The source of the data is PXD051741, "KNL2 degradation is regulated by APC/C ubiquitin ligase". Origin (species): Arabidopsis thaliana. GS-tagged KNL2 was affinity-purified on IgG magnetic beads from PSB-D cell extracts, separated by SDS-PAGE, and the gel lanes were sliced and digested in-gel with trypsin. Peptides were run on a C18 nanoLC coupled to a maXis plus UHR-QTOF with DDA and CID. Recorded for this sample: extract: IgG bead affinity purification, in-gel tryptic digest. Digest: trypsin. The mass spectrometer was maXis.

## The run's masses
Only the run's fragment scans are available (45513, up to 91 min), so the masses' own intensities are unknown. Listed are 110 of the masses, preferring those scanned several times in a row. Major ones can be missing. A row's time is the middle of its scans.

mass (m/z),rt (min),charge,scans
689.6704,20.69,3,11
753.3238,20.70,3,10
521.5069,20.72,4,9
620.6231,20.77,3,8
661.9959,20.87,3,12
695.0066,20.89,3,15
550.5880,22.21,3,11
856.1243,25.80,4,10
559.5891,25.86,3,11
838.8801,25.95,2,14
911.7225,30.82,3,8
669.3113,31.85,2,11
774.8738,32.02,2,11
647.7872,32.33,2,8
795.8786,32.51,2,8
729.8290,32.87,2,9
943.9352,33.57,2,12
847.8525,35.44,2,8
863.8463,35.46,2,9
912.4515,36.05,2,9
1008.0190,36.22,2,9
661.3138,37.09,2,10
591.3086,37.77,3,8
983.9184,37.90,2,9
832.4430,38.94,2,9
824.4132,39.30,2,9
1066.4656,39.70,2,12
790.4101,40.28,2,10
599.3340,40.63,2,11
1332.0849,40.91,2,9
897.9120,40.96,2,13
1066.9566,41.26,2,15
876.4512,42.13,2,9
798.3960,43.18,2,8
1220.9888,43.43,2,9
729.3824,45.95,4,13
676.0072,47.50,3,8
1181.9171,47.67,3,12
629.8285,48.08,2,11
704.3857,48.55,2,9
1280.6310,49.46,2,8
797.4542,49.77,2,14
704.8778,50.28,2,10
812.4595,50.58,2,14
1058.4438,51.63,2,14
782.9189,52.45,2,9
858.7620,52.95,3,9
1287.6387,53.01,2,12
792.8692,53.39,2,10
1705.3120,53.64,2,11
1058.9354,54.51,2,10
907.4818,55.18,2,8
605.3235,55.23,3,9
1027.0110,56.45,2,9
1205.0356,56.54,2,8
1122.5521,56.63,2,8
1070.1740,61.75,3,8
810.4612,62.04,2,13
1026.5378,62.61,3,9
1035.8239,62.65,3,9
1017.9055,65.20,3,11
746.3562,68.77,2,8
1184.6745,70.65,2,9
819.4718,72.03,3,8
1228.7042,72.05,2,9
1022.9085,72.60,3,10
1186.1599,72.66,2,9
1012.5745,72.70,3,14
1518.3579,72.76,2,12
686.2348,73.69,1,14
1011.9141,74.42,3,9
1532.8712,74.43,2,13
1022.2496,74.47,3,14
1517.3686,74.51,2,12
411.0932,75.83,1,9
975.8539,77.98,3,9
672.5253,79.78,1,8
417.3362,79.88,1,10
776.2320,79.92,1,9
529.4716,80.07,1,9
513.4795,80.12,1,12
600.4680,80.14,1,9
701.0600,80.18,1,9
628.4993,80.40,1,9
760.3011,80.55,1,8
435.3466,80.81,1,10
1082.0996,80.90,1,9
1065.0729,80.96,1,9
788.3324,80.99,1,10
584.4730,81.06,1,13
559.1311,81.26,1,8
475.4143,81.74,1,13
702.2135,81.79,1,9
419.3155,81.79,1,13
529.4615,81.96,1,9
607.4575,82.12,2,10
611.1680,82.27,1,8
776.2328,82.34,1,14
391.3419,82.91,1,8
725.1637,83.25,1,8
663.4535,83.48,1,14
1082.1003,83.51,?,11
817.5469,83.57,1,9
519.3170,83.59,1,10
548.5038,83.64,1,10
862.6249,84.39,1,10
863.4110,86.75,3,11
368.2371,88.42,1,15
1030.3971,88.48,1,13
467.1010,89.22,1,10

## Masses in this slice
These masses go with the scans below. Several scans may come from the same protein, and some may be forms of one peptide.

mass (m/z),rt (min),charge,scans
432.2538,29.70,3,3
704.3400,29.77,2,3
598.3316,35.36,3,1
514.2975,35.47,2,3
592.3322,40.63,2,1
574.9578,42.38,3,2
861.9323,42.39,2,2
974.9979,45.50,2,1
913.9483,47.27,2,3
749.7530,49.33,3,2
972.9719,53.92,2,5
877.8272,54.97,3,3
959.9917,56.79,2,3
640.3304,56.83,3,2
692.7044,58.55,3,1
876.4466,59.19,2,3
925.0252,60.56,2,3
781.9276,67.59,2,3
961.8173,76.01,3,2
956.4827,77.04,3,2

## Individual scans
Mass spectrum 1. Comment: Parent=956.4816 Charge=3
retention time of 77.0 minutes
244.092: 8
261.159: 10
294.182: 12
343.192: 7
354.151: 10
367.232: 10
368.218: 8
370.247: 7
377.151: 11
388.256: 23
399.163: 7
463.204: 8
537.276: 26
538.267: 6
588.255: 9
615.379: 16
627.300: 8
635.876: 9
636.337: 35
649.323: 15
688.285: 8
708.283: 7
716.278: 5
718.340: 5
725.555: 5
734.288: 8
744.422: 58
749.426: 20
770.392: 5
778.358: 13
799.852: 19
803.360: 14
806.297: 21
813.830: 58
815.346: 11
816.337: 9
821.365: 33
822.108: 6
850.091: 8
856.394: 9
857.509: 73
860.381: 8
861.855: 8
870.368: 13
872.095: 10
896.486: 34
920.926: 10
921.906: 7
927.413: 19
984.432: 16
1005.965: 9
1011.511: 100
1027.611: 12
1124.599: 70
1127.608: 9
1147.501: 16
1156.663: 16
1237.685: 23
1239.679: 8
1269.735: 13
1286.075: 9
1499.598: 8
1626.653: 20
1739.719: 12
Possible sequences:
* GVLDYTEFNDVDMVIEAVIENIQLK [0.90]
From: Peroxisomal fatty acid beta-oxidation multifunctional protein AIM1 (AIM1, Q9ZPI6)
Peak identities: 388.256: y3, 615.379: y5, 649.323: b6, 744.422: y6, 778.358: b7, 857.509: y7, 1027.611: y9, 1156.663: y10, 1269.735: y11

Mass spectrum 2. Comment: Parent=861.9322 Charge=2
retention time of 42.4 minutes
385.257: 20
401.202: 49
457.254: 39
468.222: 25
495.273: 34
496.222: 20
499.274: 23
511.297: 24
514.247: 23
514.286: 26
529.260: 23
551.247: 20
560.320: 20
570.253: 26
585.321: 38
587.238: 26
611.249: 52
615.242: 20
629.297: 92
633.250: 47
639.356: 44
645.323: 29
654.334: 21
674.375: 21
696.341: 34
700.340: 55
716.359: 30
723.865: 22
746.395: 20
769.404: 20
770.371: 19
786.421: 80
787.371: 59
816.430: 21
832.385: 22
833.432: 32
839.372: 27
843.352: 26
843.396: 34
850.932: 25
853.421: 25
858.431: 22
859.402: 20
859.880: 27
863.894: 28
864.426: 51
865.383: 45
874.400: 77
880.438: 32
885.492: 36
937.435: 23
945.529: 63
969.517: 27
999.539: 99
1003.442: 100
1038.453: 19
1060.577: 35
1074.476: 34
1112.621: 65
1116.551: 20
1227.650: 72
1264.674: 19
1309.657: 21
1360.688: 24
Possible sequences:
* FSGGFDINVFQQVHK [0.99]
From: Peroxisomal fatty acid beta-oxidation multifunctional protein AIM1 (AIM1, Q9ZPI6)
Peak identities: 468.222: a5, 496.222: b5, 511.297: y4, 611.249: b6, 639.356: y5, 716.359: y12++, 769.404: y6-NH3, 786.421: y6, 853.421: prec-NH3++, 885.492: y7, 937.435: b9, 999.539: y8, 1112.621: y9, 1227.650: y10

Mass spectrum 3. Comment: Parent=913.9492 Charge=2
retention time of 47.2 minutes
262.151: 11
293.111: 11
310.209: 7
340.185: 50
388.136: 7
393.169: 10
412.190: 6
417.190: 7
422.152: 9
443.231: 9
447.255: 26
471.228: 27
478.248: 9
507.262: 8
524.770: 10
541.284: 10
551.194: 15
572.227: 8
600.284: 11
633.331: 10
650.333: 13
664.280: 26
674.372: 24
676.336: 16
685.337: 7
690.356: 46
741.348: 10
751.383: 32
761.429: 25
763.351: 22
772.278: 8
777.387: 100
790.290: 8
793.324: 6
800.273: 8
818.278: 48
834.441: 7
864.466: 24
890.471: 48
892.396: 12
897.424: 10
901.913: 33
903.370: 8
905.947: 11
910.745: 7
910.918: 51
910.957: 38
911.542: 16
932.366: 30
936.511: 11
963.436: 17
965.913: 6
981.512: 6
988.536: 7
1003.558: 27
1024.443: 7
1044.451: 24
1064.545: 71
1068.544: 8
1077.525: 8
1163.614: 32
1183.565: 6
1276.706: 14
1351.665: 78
Possible sequences:
* YEEELVEAITTATTEK [0.99]
From: Pyruvate decarboxylase 1 (PDC1, O82647)
Peak identities: 293.111: b2, 388.136: int(EEE), 422.152: b3, 478.248: y4, 551.194: b4, 650.333: y6, 664.280: b5, 751.383: y7, 763.351: b6, 864.466: y8, 892.396: b7, 963.436: b8, 1064.545: y10, 1163.614: y11, 1276.706: y12

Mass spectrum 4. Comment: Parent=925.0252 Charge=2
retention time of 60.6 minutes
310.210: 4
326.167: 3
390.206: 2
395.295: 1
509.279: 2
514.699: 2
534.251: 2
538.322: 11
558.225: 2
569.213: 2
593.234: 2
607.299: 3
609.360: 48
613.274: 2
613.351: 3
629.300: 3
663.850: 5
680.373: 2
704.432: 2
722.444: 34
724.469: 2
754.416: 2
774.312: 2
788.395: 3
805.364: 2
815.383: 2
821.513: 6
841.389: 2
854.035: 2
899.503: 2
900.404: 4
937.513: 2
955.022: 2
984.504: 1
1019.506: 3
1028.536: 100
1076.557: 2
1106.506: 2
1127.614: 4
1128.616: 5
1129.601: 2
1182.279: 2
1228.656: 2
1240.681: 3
Possible sequences:
* (+26)-LGLIDALVPPGDVLSTSR [0.40]
From: Peroxisomal fatty acid beta-oxidation multifunctional protein AIM1 (AIM1, Q9ZPI6), if the peptide is right
Peak identities: 310.210: b3, 538.322: b5, 609.360: b6, 704.432: b7-H2O, 722.444: b7, 821.513: b8, 1028.536: y10, 1127.614: y11, 1128.616: y11 isotope, 1240.681: y12

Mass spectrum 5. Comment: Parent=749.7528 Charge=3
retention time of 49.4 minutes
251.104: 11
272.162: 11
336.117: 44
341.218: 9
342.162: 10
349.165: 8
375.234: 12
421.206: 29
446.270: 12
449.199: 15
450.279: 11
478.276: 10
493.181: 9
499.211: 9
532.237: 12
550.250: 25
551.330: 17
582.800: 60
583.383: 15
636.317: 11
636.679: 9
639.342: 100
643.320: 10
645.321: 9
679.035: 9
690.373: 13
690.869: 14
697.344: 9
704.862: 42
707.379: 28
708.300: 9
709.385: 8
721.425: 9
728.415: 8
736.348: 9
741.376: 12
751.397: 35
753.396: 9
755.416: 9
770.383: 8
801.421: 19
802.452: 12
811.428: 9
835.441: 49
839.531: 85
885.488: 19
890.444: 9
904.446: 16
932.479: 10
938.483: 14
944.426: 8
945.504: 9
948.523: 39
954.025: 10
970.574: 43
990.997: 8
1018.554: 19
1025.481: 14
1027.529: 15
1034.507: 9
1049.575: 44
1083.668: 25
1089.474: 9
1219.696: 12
Possible sequences:
* IVGAHFFSPAHLMPLLEIVR [0.85]
From: Peroxisomal fatty acid beta-oxidation multifunctional protein AIM1 (AIM1, Q9ZPI6) (or a close relative)
Peak identities: 341.218: b4, 450.279: a5, 478.276: b5, 582.800: b11++, 639.342: b12++, 679.035: y18+++, 704.862: b13++, 753.396: b14++, 839.531: y7, 885.488: y15++, 938.483: b9-H2O, 945.504: y16-NH3++, 954.025: y16++, 970.574: y8, 1027.529: b10, 1083.668: y9

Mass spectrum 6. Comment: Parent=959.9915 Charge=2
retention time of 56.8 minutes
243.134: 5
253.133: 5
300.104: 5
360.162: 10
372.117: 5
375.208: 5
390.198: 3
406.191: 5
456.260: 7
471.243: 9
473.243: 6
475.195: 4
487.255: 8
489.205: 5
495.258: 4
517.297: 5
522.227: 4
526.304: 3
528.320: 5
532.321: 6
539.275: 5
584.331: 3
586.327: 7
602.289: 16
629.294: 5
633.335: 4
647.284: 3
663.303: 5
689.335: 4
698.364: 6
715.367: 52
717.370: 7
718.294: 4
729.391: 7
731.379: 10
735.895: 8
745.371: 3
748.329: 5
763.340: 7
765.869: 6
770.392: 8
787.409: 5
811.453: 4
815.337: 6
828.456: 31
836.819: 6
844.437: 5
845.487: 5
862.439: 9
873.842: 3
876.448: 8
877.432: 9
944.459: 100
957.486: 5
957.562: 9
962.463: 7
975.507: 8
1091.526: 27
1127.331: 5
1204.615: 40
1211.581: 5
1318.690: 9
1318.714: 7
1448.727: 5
Possible sequences:
* EIVEMILFPVVNEAC(cam)R [0.90]
* IEVEMILFPVVNEAC(cam)R [0.05]
From: Peroxisomal fatty acid beta-oxidation multifunctional protein AIM1 (AIM1, Q9ZPI6)
Peak identities, assuming the first: 243.134: b2, 406.191: y3, 471.243: b4, 473.243: int(IVEM), 487.255: int(EMIL), 602.289: b5, 715.367: b6, 748.329: y6, 828.456: b7, 944.459: y8, 975.507: b8, 1091.526: y9, 1204.615: y10, 1448.727: y12

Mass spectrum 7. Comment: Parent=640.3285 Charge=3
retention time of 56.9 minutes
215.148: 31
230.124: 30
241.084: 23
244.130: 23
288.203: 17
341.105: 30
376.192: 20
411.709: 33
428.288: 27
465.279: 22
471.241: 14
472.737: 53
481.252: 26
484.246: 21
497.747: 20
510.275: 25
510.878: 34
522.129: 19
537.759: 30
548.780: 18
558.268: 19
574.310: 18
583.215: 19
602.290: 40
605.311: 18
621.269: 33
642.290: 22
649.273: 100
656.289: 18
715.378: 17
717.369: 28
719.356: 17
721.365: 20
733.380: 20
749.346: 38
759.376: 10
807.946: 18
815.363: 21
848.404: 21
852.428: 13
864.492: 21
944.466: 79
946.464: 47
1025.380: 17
The same neutral mass as scan 6, at another charge and at about the same time. The peaks in common include scan 6's b4, b5, b6 and y8.
Possible sequences:
* EIVEMILFPVVNEAC(cam)R [0.90]
From: Peroxisomal fatty acid beta-oxidation multifunctional protein AIM1 (AIM1, Q9ZPI6)
Peak identities: 471.241: b4, 472.737: y8++, 537.759: y9-NH3++, 602.290: b5, 649.273: y5, 715.378: b6, 944.466: y8

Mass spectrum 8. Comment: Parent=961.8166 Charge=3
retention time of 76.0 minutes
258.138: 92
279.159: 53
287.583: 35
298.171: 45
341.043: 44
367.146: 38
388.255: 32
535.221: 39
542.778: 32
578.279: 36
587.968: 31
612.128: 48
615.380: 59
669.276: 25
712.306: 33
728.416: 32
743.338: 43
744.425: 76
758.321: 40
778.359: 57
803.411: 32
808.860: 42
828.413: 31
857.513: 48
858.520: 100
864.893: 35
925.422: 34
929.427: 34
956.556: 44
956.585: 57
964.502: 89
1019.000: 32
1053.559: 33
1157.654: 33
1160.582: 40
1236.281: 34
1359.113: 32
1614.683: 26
Compared with scan 1, the neutral mass is about 16.01 Da heavier. The peaks in common include that scan's b7, y3, y5, y6 and y7.
Possible sequences:
* GVLDYTEFNDVDM(ox)VIEAVIENIQLK [0.90]
From: Peroxisomal fatty acid beta-oxidation multifunctional protein AIM1 (AIM1, Q9ZPI6)
Peak identities: 388.255: y3, 615.380: y5, 744.425: y6, 778.359: b7, 857.513: y7, 925.422: b8, 956.585: y8, 1053.559: y18++, 1614.683: b14

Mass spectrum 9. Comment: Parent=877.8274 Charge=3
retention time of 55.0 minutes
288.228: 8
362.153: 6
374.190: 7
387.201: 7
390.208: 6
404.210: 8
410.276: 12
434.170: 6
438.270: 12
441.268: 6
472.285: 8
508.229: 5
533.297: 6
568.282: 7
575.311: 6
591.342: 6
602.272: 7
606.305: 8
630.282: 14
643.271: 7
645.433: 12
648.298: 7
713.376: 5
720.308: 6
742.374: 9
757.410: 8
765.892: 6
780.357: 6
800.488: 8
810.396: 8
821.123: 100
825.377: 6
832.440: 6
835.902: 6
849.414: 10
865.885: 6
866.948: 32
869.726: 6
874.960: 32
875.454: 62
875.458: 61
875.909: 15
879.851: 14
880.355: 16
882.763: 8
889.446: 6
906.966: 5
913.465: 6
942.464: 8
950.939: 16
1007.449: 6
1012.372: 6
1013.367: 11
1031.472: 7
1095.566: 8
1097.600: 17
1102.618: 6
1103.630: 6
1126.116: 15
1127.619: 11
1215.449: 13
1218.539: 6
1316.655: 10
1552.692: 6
Possible sequences:
* GLPLGPFQLGDLAGHGIGLAVGPIYAK [0.55]
From: Peroxisomal fatty acid beta-oxidation multifunctional protein AIM1 (AIM1, Q9ZPI6), if the peptide is right
Peak identities: 438.270: b5, 591.342: y5, 765.892: b16++, 1095.566: b11, 1097.600: y22++, 1126.116: b24++

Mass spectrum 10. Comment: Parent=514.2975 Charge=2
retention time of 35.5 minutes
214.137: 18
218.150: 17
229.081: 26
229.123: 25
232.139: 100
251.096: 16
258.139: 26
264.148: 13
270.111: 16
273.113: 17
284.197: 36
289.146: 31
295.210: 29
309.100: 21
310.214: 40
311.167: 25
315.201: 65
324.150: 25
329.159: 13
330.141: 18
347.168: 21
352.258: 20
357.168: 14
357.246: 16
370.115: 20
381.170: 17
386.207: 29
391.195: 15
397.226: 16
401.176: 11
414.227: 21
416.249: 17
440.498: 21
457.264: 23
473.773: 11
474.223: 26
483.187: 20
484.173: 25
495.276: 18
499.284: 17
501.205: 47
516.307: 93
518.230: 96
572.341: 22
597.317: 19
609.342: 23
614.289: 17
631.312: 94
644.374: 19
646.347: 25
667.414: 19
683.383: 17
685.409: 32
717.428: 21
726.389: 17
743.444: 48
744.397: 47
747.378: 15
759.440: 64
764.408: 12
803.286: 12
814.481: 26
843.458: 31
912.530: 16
Possible sequences:
* AIVLIGNN(deam)GR [0.98]
From: Peroxisomal fatty acid beta-oxidation multifunctional protein AIM1 (AIM1, Q9ZPI6)
Peak identities: 232.139: y2, 284.197: b3, 330.141: y3-NH3, 347.168: y3, 501.205: y5-NH3, 518.230: y5, 614.289: y6-NH3, 631.312: y6, 744.397: y7, 843.458: y8

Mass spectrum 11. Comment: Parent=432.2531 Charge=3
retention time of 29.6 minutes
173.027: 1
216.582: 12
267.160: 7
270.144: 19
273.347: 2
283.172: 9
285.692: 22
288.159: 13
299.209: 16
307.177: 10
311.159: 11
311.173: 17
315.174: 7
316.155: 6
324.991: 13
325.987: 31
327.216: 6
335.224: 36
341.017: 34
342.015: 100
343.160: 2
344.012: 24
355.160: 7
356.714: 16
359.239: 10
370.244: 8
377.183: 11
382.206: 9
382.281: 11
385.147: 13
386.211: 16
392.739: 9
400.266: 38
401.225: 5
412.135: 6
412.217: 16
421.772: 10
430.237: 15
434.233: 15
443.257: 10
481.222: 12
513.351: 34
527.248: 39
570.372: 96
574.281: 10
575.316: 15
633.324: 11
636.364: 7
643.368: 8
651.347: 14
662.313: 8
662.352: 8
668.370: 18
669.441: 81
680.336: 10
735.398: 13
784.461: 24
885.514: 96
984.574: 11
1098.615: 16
Possible sequences:
* VPNVTDVGLKPR [0.99]
From: Peroxisomal fatty acid beta-oxidation multifunctional protein AIM1 (AIM1, Q9ZPI6)
Peak identities: 283.172: a3, 285.692: y5++, 299.209: int(GLK), 311.173: b3, 335.224: y6++, 392.739: y7++, 400.266: y3, 412.217: int(PNVT), 443.257: y8++, 513.351: y4, 527.248: int(PNVTD), 570.372: y5, 669.441: y6, 784.461: y7, 885.514: y8, 984.574: y9, 1098.615: y10

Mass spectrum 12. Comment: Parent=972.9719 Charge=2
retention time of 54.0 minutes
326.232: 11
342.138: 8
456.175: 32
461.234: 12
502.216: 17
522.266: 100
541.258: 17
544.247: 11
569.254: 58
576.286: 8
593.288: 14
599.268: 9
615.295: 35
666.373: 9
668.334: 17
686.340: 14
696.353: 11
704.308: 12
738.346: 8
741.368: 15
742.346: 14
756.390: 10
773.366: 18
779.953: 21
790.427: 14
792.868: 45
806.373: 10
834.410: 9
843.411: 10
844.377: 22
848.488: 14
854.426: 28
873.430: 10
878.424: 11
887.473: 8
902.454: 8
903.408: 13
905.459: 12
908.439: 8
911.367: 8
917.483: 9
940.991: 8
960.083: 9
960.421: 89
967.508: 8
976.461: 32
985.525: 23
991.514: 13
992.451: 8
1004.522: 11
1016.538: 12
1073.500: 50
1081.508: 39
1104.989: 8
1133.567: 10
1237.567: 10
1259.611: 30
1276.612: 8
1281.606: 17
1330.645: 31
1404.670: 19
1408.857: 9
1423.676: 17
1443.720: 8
Possible sequences:
* ASDLDIASVLGM(ox)SFPSYR [0.99]
From: Peroxisomal fatty acid beta-oxidation multifunctional protein AIM1 (AIM1, Q9ZPI6)
Peak identities: 502.216: b5, 522.266: y4, 615.295: b6, 668.334: b7-H2O, 686.340: b7, 738.346: y6-H2O, 773.366: b8, 854.426: b9-H2O, 903.408: y7, 960.421: y8, 967.508: b10-H2O, 985.525: b10, 1073.500: y9, 1259.611: y11, 1276.612: b13, 1330.645: y12, 1423.676: b14, 1443.720: y13

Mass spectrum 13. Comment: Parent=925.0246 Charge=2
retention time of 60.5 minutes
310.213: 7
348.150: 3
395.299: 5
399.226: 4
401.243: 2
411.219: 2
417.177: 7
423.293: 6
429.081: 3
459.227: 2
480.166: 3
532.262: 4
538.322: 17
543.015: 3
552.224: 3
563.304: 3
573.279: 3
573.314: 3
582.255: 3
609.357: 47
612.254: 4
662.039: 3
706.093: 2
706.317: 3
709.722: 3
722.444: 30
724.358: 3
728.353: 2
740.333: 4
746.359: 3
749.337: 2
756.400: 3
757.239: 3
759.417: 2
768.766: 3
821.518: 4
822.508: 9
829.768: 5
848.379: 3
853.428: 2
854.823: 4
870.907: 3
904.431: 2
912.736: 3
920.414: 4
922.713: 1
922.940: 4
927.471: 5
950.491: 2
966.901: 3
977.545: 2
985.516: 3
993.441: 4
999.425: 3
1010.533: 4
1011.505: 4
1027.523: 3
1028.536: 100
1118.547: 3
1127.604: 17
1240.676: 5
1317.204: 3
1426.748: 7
Possible sequences:
* (+26)-LGLIDALVPPGDVLSTSR [0.40]
From: Peroxisomal fatty acid beta-oxidation multifunctional protein AIM1 (AIM1, Q9ZPI6), if the peptide is right
Peak identities: 310.213: b3, 395.299: a4, 399.226: int(GLID), 423.293: b4, 538.322: b5, 609.357: b6, 722.444: b7, 821.518: b8, 1010.533: y10-H2O, 1011.505: y10-NH3, 1028.536: y10, 1127.604: y11, 1240.676: y12, 1426.748: y14

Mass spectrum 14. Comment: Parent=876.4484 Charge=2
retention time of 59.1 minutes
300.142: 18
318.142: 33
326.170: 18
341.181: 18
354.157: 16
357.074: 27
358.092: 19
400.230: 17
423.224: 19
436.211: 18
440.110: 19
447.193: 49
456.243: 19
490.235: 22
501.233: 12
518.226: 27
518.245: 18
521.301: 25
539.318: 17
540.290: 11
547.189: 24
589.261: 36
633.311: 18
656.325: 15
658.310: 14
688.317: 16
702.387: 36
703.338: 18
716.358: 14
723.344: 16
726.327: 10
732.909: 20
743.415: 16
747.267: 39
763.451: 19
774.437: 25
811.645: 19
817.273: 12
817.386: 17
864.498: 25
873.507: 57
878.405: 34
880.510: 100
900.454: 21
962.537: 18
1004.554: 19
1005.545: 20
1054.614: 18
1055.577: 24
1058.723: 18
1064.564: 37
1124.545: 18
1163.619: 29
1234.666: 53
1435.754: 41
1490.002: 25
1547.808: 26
Possible sequences:
* M(ox)GLEAAVEATLEFLNK [0.99]
From: Pyruvate decarboxylase 1 (PDC1, O82647) (or a close relative)
Peak identities: 300.142: b3-H2O, 318.142: b3, 447.193: b4, 518.226: b5, 521.301: y4, 589.261: b6, 817.386: b8, 864.498: y7, 1064.564: y9, 1163.619: y10, 1234.666: y11, 1547.808: y14

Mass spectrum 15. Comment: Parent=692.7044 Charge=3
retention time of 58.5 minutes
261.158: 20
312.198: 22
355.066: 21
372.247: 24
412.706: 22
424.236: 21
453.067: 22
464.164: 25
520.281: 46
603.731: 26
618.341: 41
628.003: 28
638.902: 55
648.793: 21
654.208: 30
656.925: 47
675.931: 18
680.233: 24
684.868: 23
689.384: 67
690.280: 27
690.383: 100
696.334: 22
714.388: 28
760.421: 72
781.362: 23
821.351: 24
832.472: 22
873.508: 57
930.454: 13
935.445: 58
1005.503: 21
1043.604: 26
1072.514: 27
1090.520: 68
Possible sequences:
* LPFDAGFEGVGLIAAVGESVK [0.90]
From: NQR (AXX17_At1g43850, A0A178W512)
Peak identities: 618.341: y6, 689.384: y7, 760.421: y8, 873.508: y9, 1043.604: y11, 1072.514: b11-H2O, 1090.520: b11

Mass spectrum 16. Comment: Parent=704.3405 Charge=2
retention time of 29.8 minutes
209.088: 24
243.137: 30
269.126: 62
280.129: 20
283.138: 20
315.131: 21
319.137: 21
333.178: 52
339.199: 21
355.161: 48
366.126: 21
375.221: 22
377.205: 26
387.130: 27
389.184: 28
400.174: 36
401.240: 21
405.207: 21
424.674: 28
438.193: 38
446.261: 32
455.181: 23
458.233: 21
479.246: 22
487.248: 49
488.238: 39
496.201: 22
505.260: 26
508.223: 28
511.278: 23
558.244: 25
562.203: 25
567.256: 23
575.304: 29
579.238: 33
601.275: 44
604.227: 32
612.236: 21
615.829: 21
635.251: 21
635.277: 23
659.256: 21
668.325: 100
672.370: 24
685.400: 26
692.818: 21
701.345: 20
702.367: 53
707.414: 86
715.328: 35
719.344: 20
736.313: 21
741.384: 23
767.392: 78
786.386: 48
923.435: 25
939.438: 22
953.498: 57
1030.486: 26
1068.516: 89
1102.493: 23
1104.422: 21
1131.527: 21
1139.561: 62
Possible sequences:
* NLQESFNEIGEK [0.90]
From: Uncharacterized protein T4M14.16 (T4M14.16, Q94HW1)
Peak identities: 333.178: y3, 446.261: y4, 575.304: y5

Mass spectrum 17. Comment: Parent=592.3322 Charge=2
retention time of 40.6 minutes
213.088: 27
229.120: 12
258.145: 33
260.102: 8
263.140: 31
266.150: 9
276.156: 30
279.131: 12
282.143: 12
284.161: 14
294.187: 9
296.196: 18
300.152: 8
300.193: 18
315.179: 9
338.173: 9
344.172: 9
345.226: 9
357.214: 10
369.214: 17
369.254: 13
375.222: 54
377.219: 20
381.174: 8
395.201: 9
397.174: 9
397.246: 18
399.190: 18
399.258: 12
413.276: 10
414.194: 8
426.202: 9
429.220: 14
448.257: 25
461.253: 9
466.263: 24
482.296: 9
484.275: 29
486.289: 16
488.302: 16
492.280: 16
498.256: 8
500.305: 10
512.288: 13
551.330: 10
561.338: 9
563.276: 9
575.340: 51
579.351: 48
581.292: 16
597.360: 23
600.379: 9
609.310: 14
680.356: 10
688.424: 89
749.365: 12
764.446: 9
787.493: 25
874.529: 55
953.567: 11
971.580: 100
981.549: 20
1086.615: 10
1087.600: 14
Possible sequences:
* PDPSVLSIVEK [0.99]
From: Peroxisomal fatty acid beta-oxidation multifunctional protein AIM1 (AIM1, Q9ZPI6)
Peak identities: 213.088: b2, 229.120: int(VE), 258.145: y2-H2O, 266.150: int(PSV-H2O), 276.156: y2, 282.143: a3, 284.161: int(PSV), 300.193: int(SVL), 357.214: y3-H2O, 375.222: y3, 397.174: b4, 397.246: int(PSVL), 399.190: int(DPSV), 413.276: int(VLSI), 484.275: int(PSVLS), 486.289: y9++, 488.302: y4, 575.340: y5, 597.360: int(PSVLSI), 688.424: y6, 787.493: y7, 874.529: y8, 953.567: y9-H2O, 971.580: y9, 1086.615: y10

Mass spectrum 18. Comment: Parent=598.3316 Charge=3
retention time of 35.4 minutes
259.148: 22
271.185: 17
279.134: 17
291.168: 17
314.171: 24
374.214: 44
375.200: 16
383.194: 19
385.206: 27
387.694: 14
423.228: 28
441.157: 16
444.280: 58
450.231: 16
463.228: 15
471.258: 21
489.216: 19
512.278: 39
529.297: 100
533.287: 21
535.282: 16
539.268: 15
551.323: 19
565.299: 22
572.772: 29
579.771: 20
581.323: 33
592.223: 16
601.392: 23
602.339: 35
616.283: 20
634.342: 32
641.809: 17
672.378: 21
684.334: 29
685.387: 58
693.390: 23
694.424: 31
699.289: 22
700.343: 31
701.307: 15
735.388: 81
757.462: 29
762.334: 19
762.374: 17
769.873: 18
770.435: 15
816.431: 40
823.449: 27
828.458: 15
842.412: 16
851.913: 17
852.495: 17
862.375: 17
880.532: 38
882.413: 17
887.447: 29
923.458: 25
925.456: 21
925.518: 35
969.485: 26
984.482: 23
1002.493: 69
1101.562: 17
Possible sequences:
* HTINVDLIAVVEGTQLA [0.45]
From: NQR (AXX17_At1g43850, A0A178W512), if the peptide is right
Peak identities: 314.171: y3-NH3, 471.258: y5-H2O, 565.299: b5, 672.378: b13-H2O++, 700.343: y7-NH3, 816.431: y8

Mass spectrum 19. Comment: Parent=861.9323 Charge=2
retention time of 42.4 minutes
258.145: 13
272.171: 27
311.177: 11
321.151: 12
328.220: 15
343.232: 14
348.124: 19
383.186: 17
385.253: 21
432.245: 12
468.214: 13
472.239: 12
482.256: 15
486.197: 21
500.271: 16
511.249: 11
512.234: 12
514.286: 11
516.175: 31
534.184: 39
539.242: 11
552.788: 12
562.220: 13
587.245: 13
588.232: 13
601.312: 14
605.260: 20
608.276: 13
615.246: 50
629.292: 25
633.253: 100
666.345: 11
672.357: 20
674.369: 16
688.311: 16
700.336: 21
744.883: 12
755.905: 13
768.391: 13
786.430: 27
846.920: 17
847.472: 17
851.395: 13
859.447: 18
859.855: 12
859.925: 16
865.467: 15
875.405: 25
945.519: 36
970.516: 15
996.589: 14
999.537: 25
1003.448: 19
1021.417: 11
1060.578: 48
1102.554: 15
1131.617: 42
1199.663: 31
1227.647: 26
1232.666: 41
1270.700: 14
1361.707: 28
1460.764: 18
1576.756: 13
Same precursor as scan 2 and at about the same time. The peaks in common include scan 2's y6, y8 and y10.
Possible sequences:
* FSGGFDINVFQQVHK [0.90]
From: Peroxisomal fatty acid beta-oxidation multifunctional protein AIM1 (AIM1, Q9ZPI6)
Peak identities: 500.271: y8++, 744.883: y13++, 786.430: y6, 999.537: y8, 1227.647: y10, 1576.756: b14

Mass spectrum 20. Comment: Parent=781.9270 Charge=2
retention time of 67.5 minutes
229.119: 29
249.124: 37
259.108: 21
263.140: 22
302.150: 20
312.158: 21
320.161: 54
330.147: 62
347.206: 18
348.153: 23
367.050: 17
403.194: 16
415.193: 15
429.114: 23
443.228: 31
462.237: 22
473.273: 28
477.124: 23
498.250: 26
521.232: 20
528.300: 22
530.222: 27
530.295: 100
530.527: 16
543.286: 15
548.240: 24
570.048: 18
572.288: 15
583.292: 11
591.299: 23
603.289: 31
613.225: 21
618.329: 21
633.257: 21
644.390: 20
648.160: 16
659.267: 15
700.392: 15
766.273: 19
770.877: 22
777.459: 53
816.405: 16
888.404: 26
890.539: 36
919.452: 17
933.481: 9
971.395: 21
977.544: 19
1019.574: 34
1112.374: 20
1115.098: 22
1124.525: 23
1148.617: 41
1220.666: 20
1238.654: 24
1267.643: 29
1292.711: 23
Possible sequences:
* IDSVITSFGLPLGPF [0.99]
From: Peroxisomal fatty acid beta-oxidation multifunctional protein AIM1 (AIM1, Q9ZPI6)
Peak identities: 229.119: b2, 263.140: y2, 302.150: y3-H2O, 320.161: y3, 528.300: b5, 530.295: y5, 700.392: y7, 1148.617: y11

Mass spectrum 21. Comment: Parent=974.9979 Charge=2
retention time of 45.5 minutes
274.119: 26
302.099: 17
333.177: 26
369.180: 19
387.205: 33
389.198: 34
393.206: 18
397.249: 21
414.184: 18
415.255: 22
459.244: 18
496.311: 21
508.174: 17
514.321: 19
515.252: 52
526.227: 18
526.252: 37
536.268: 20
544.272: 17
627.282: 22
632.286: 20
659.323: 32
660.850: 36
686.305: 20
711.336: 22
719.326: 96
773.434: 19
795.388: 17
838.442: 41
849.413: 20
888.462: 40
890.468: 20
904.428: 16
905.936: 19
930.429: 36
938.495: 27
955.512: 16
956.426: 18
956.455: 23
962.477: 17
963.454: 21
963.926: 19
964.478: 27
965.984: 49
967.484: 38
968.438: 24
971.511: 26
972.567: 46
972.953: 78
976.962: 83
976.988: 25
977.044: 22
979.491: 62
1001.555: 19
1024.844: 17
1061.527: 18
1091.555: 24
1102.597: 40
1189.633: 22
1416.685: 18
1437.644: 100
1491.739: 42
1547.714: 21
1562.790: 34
Possible sequences:
* C(cam)ILASNTSTIDLDVIGEK [0.99]
From: Peroxisomal fatty acid beta-oxidation multifunctional protein AIM1 (AIM1, Q9ZPI6)
Peak identities: 274.119: b2, 333.177: y3, 387.205: b3, 659.323: b6, 773.434: y7, 838.442: y16++, 888.462: y8, 930.429: b9-H2O, 965.984: prec-H2O++, 1001.555: y9, 1061.527: b10, 1102.597: y10, 1189.633: y11, 1491.739: y14, 1562.790: y15

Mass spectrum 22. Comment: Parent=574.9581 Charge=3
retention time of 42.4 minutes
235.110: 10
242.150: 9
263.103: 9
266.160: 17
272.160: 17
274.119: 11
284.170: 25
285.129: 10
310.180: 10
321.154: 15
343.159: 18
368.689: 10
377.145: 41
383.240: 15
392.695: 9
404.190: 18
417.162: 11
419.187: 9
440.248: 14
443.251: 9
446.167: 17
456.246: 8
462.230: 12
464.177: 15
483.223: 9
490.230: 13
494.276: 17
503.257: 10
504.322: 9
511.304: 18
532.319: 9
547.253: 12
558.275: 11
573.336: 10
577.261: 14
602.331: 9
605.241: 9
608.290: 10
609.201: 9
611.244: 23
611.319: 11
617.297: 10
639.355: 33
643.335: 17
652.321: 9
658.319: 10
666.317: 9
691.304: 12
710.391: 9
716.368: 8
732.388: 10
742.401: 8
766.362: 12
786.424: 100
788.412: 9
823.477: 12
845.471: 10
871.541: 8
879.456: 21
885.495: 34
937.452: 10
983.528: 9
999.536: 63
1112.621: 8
The same neutral mass as scan 2, in a different charge state and at about the same time. The peaks in common include that scan's b9, y4, y5, y6, y7, y8, y9 and y12++.
Possible sequences:
* FSGGFDINVFQQVHK [0.99]
From: Peroxisomal fatty acid beta-oxidation multifunctional protein AIM1 (AIM1, Q9ZPI6)
Peak identities: 235.110: b2, 263.103: int(FD), 266.160: y2-H2O, 274.119: b3-H2O, 284.170: y2, 343.159: int(DIN), 377.145: int(GGFD), 383.240: y3, 404.190: int(FQQ), 443.251: y7++, 490.230: int(FDIN), 494.276: y4-NH3, 503.257: int(VFQQ), 511.304: y4, 611.244: b6, 639.355: y5, 716.368: y12++, 786.424: y6, 788.412: y14++, 885.495: y7, 937.452: b9, 999.536: y8, 1112.621: y9
Likely co-fragmented peptide: SALLNC(cam)FLGR, 2+, precursor 575.80. Ions: 272.160: b3, 652.321: y5, 766.362: y6, 879.456: y7

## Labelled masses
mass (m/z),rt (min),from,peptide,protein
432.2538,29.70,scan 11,VPNVTDVGLKPR,AIM1
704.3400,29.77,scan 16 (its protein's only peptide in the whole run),NLQESFNEIGEK,T4M14.16 (rests on one peptide)
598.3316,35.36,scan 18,HTINVDLIAVVEGTQLA (only a guess),"NQR (A0A178W512), if the peptide is right"
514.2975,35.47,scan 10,AIVLIGNN(deam)GR,AIM1
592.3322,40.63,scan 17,PDPSVLSIVEK,AIM1
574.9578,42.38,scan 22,FSGGFDINVFQQVHK,AIM1
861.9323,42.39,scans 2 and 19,FSGGFDINVFQQVHK,AIM1
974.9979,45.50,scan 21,C(cam)ILASNTSTIDLDVIGEK,AIM1
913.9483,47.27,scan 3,YEEELVEAITTATTEK,PDC1
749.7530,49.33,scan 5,IVGAHFFSPAHLMPLLEIVR,AIM1 (or a close relative)
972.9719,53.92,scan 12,ASDLDIASVLGM(ox)SFPSYR,AIM1
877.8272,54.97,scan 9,GLPLGPFQLGDLAGHGIGLAVGPIYAK (uncertain),"AIM1, if the peptide is right"
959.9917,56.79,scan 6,EIVEMILFPVVNEAC(cam)R,AIM1
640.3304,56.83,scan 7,EIVEMILFPVVNEAC(cam)R,AIM1
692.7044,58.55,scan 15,LPFDAGFEGVGLIAAVGESVK,NQR (A0A178W512)
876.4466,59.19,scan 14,M(ox)GLEAAVEATLEFLNK,PDC1 (or a close relative)
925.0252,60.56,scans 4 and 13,(+26)-LGLIDALVPPGDVLSTSR (only a guess),"AIM1, if the peptide is right"
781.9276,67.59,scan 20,IDSVITSFGLPLGPF,AIM1
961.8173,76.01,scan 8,GVLDYTEFNDVDM(ox)VIEAVIENIQLK,AIM1
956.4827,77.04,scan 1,GVLDYTEFNDVDMVIEAVIENIQLK,AIM1

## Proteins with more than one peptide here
- Scans 1, 2, 5, 6, 7, 8, 10, 11, 12, 17, 19, 20, 21 and 22: 10 peptides of Peroxisomal fatty acid beta-oxidation multifunctional protein AIM1 (AIM1, Q9ZPI6). These scans cover residues 52-76, 296-307, 379-403, 418-435, 442-461, 519-533, 593-603, 623-638 and 648-665 of its 721 residues. 1 of the peptides could also come from a close relative. Scans 4, 9 and 13 may belong here too.
- Scans 3 and 14: 2 peptides of Pyruvate decarboxylase 1 (PDC1, O82647). These scans cover residues 237-252 and 554-569 of its 607 residues. 1 of the peptides could also come from a close relative.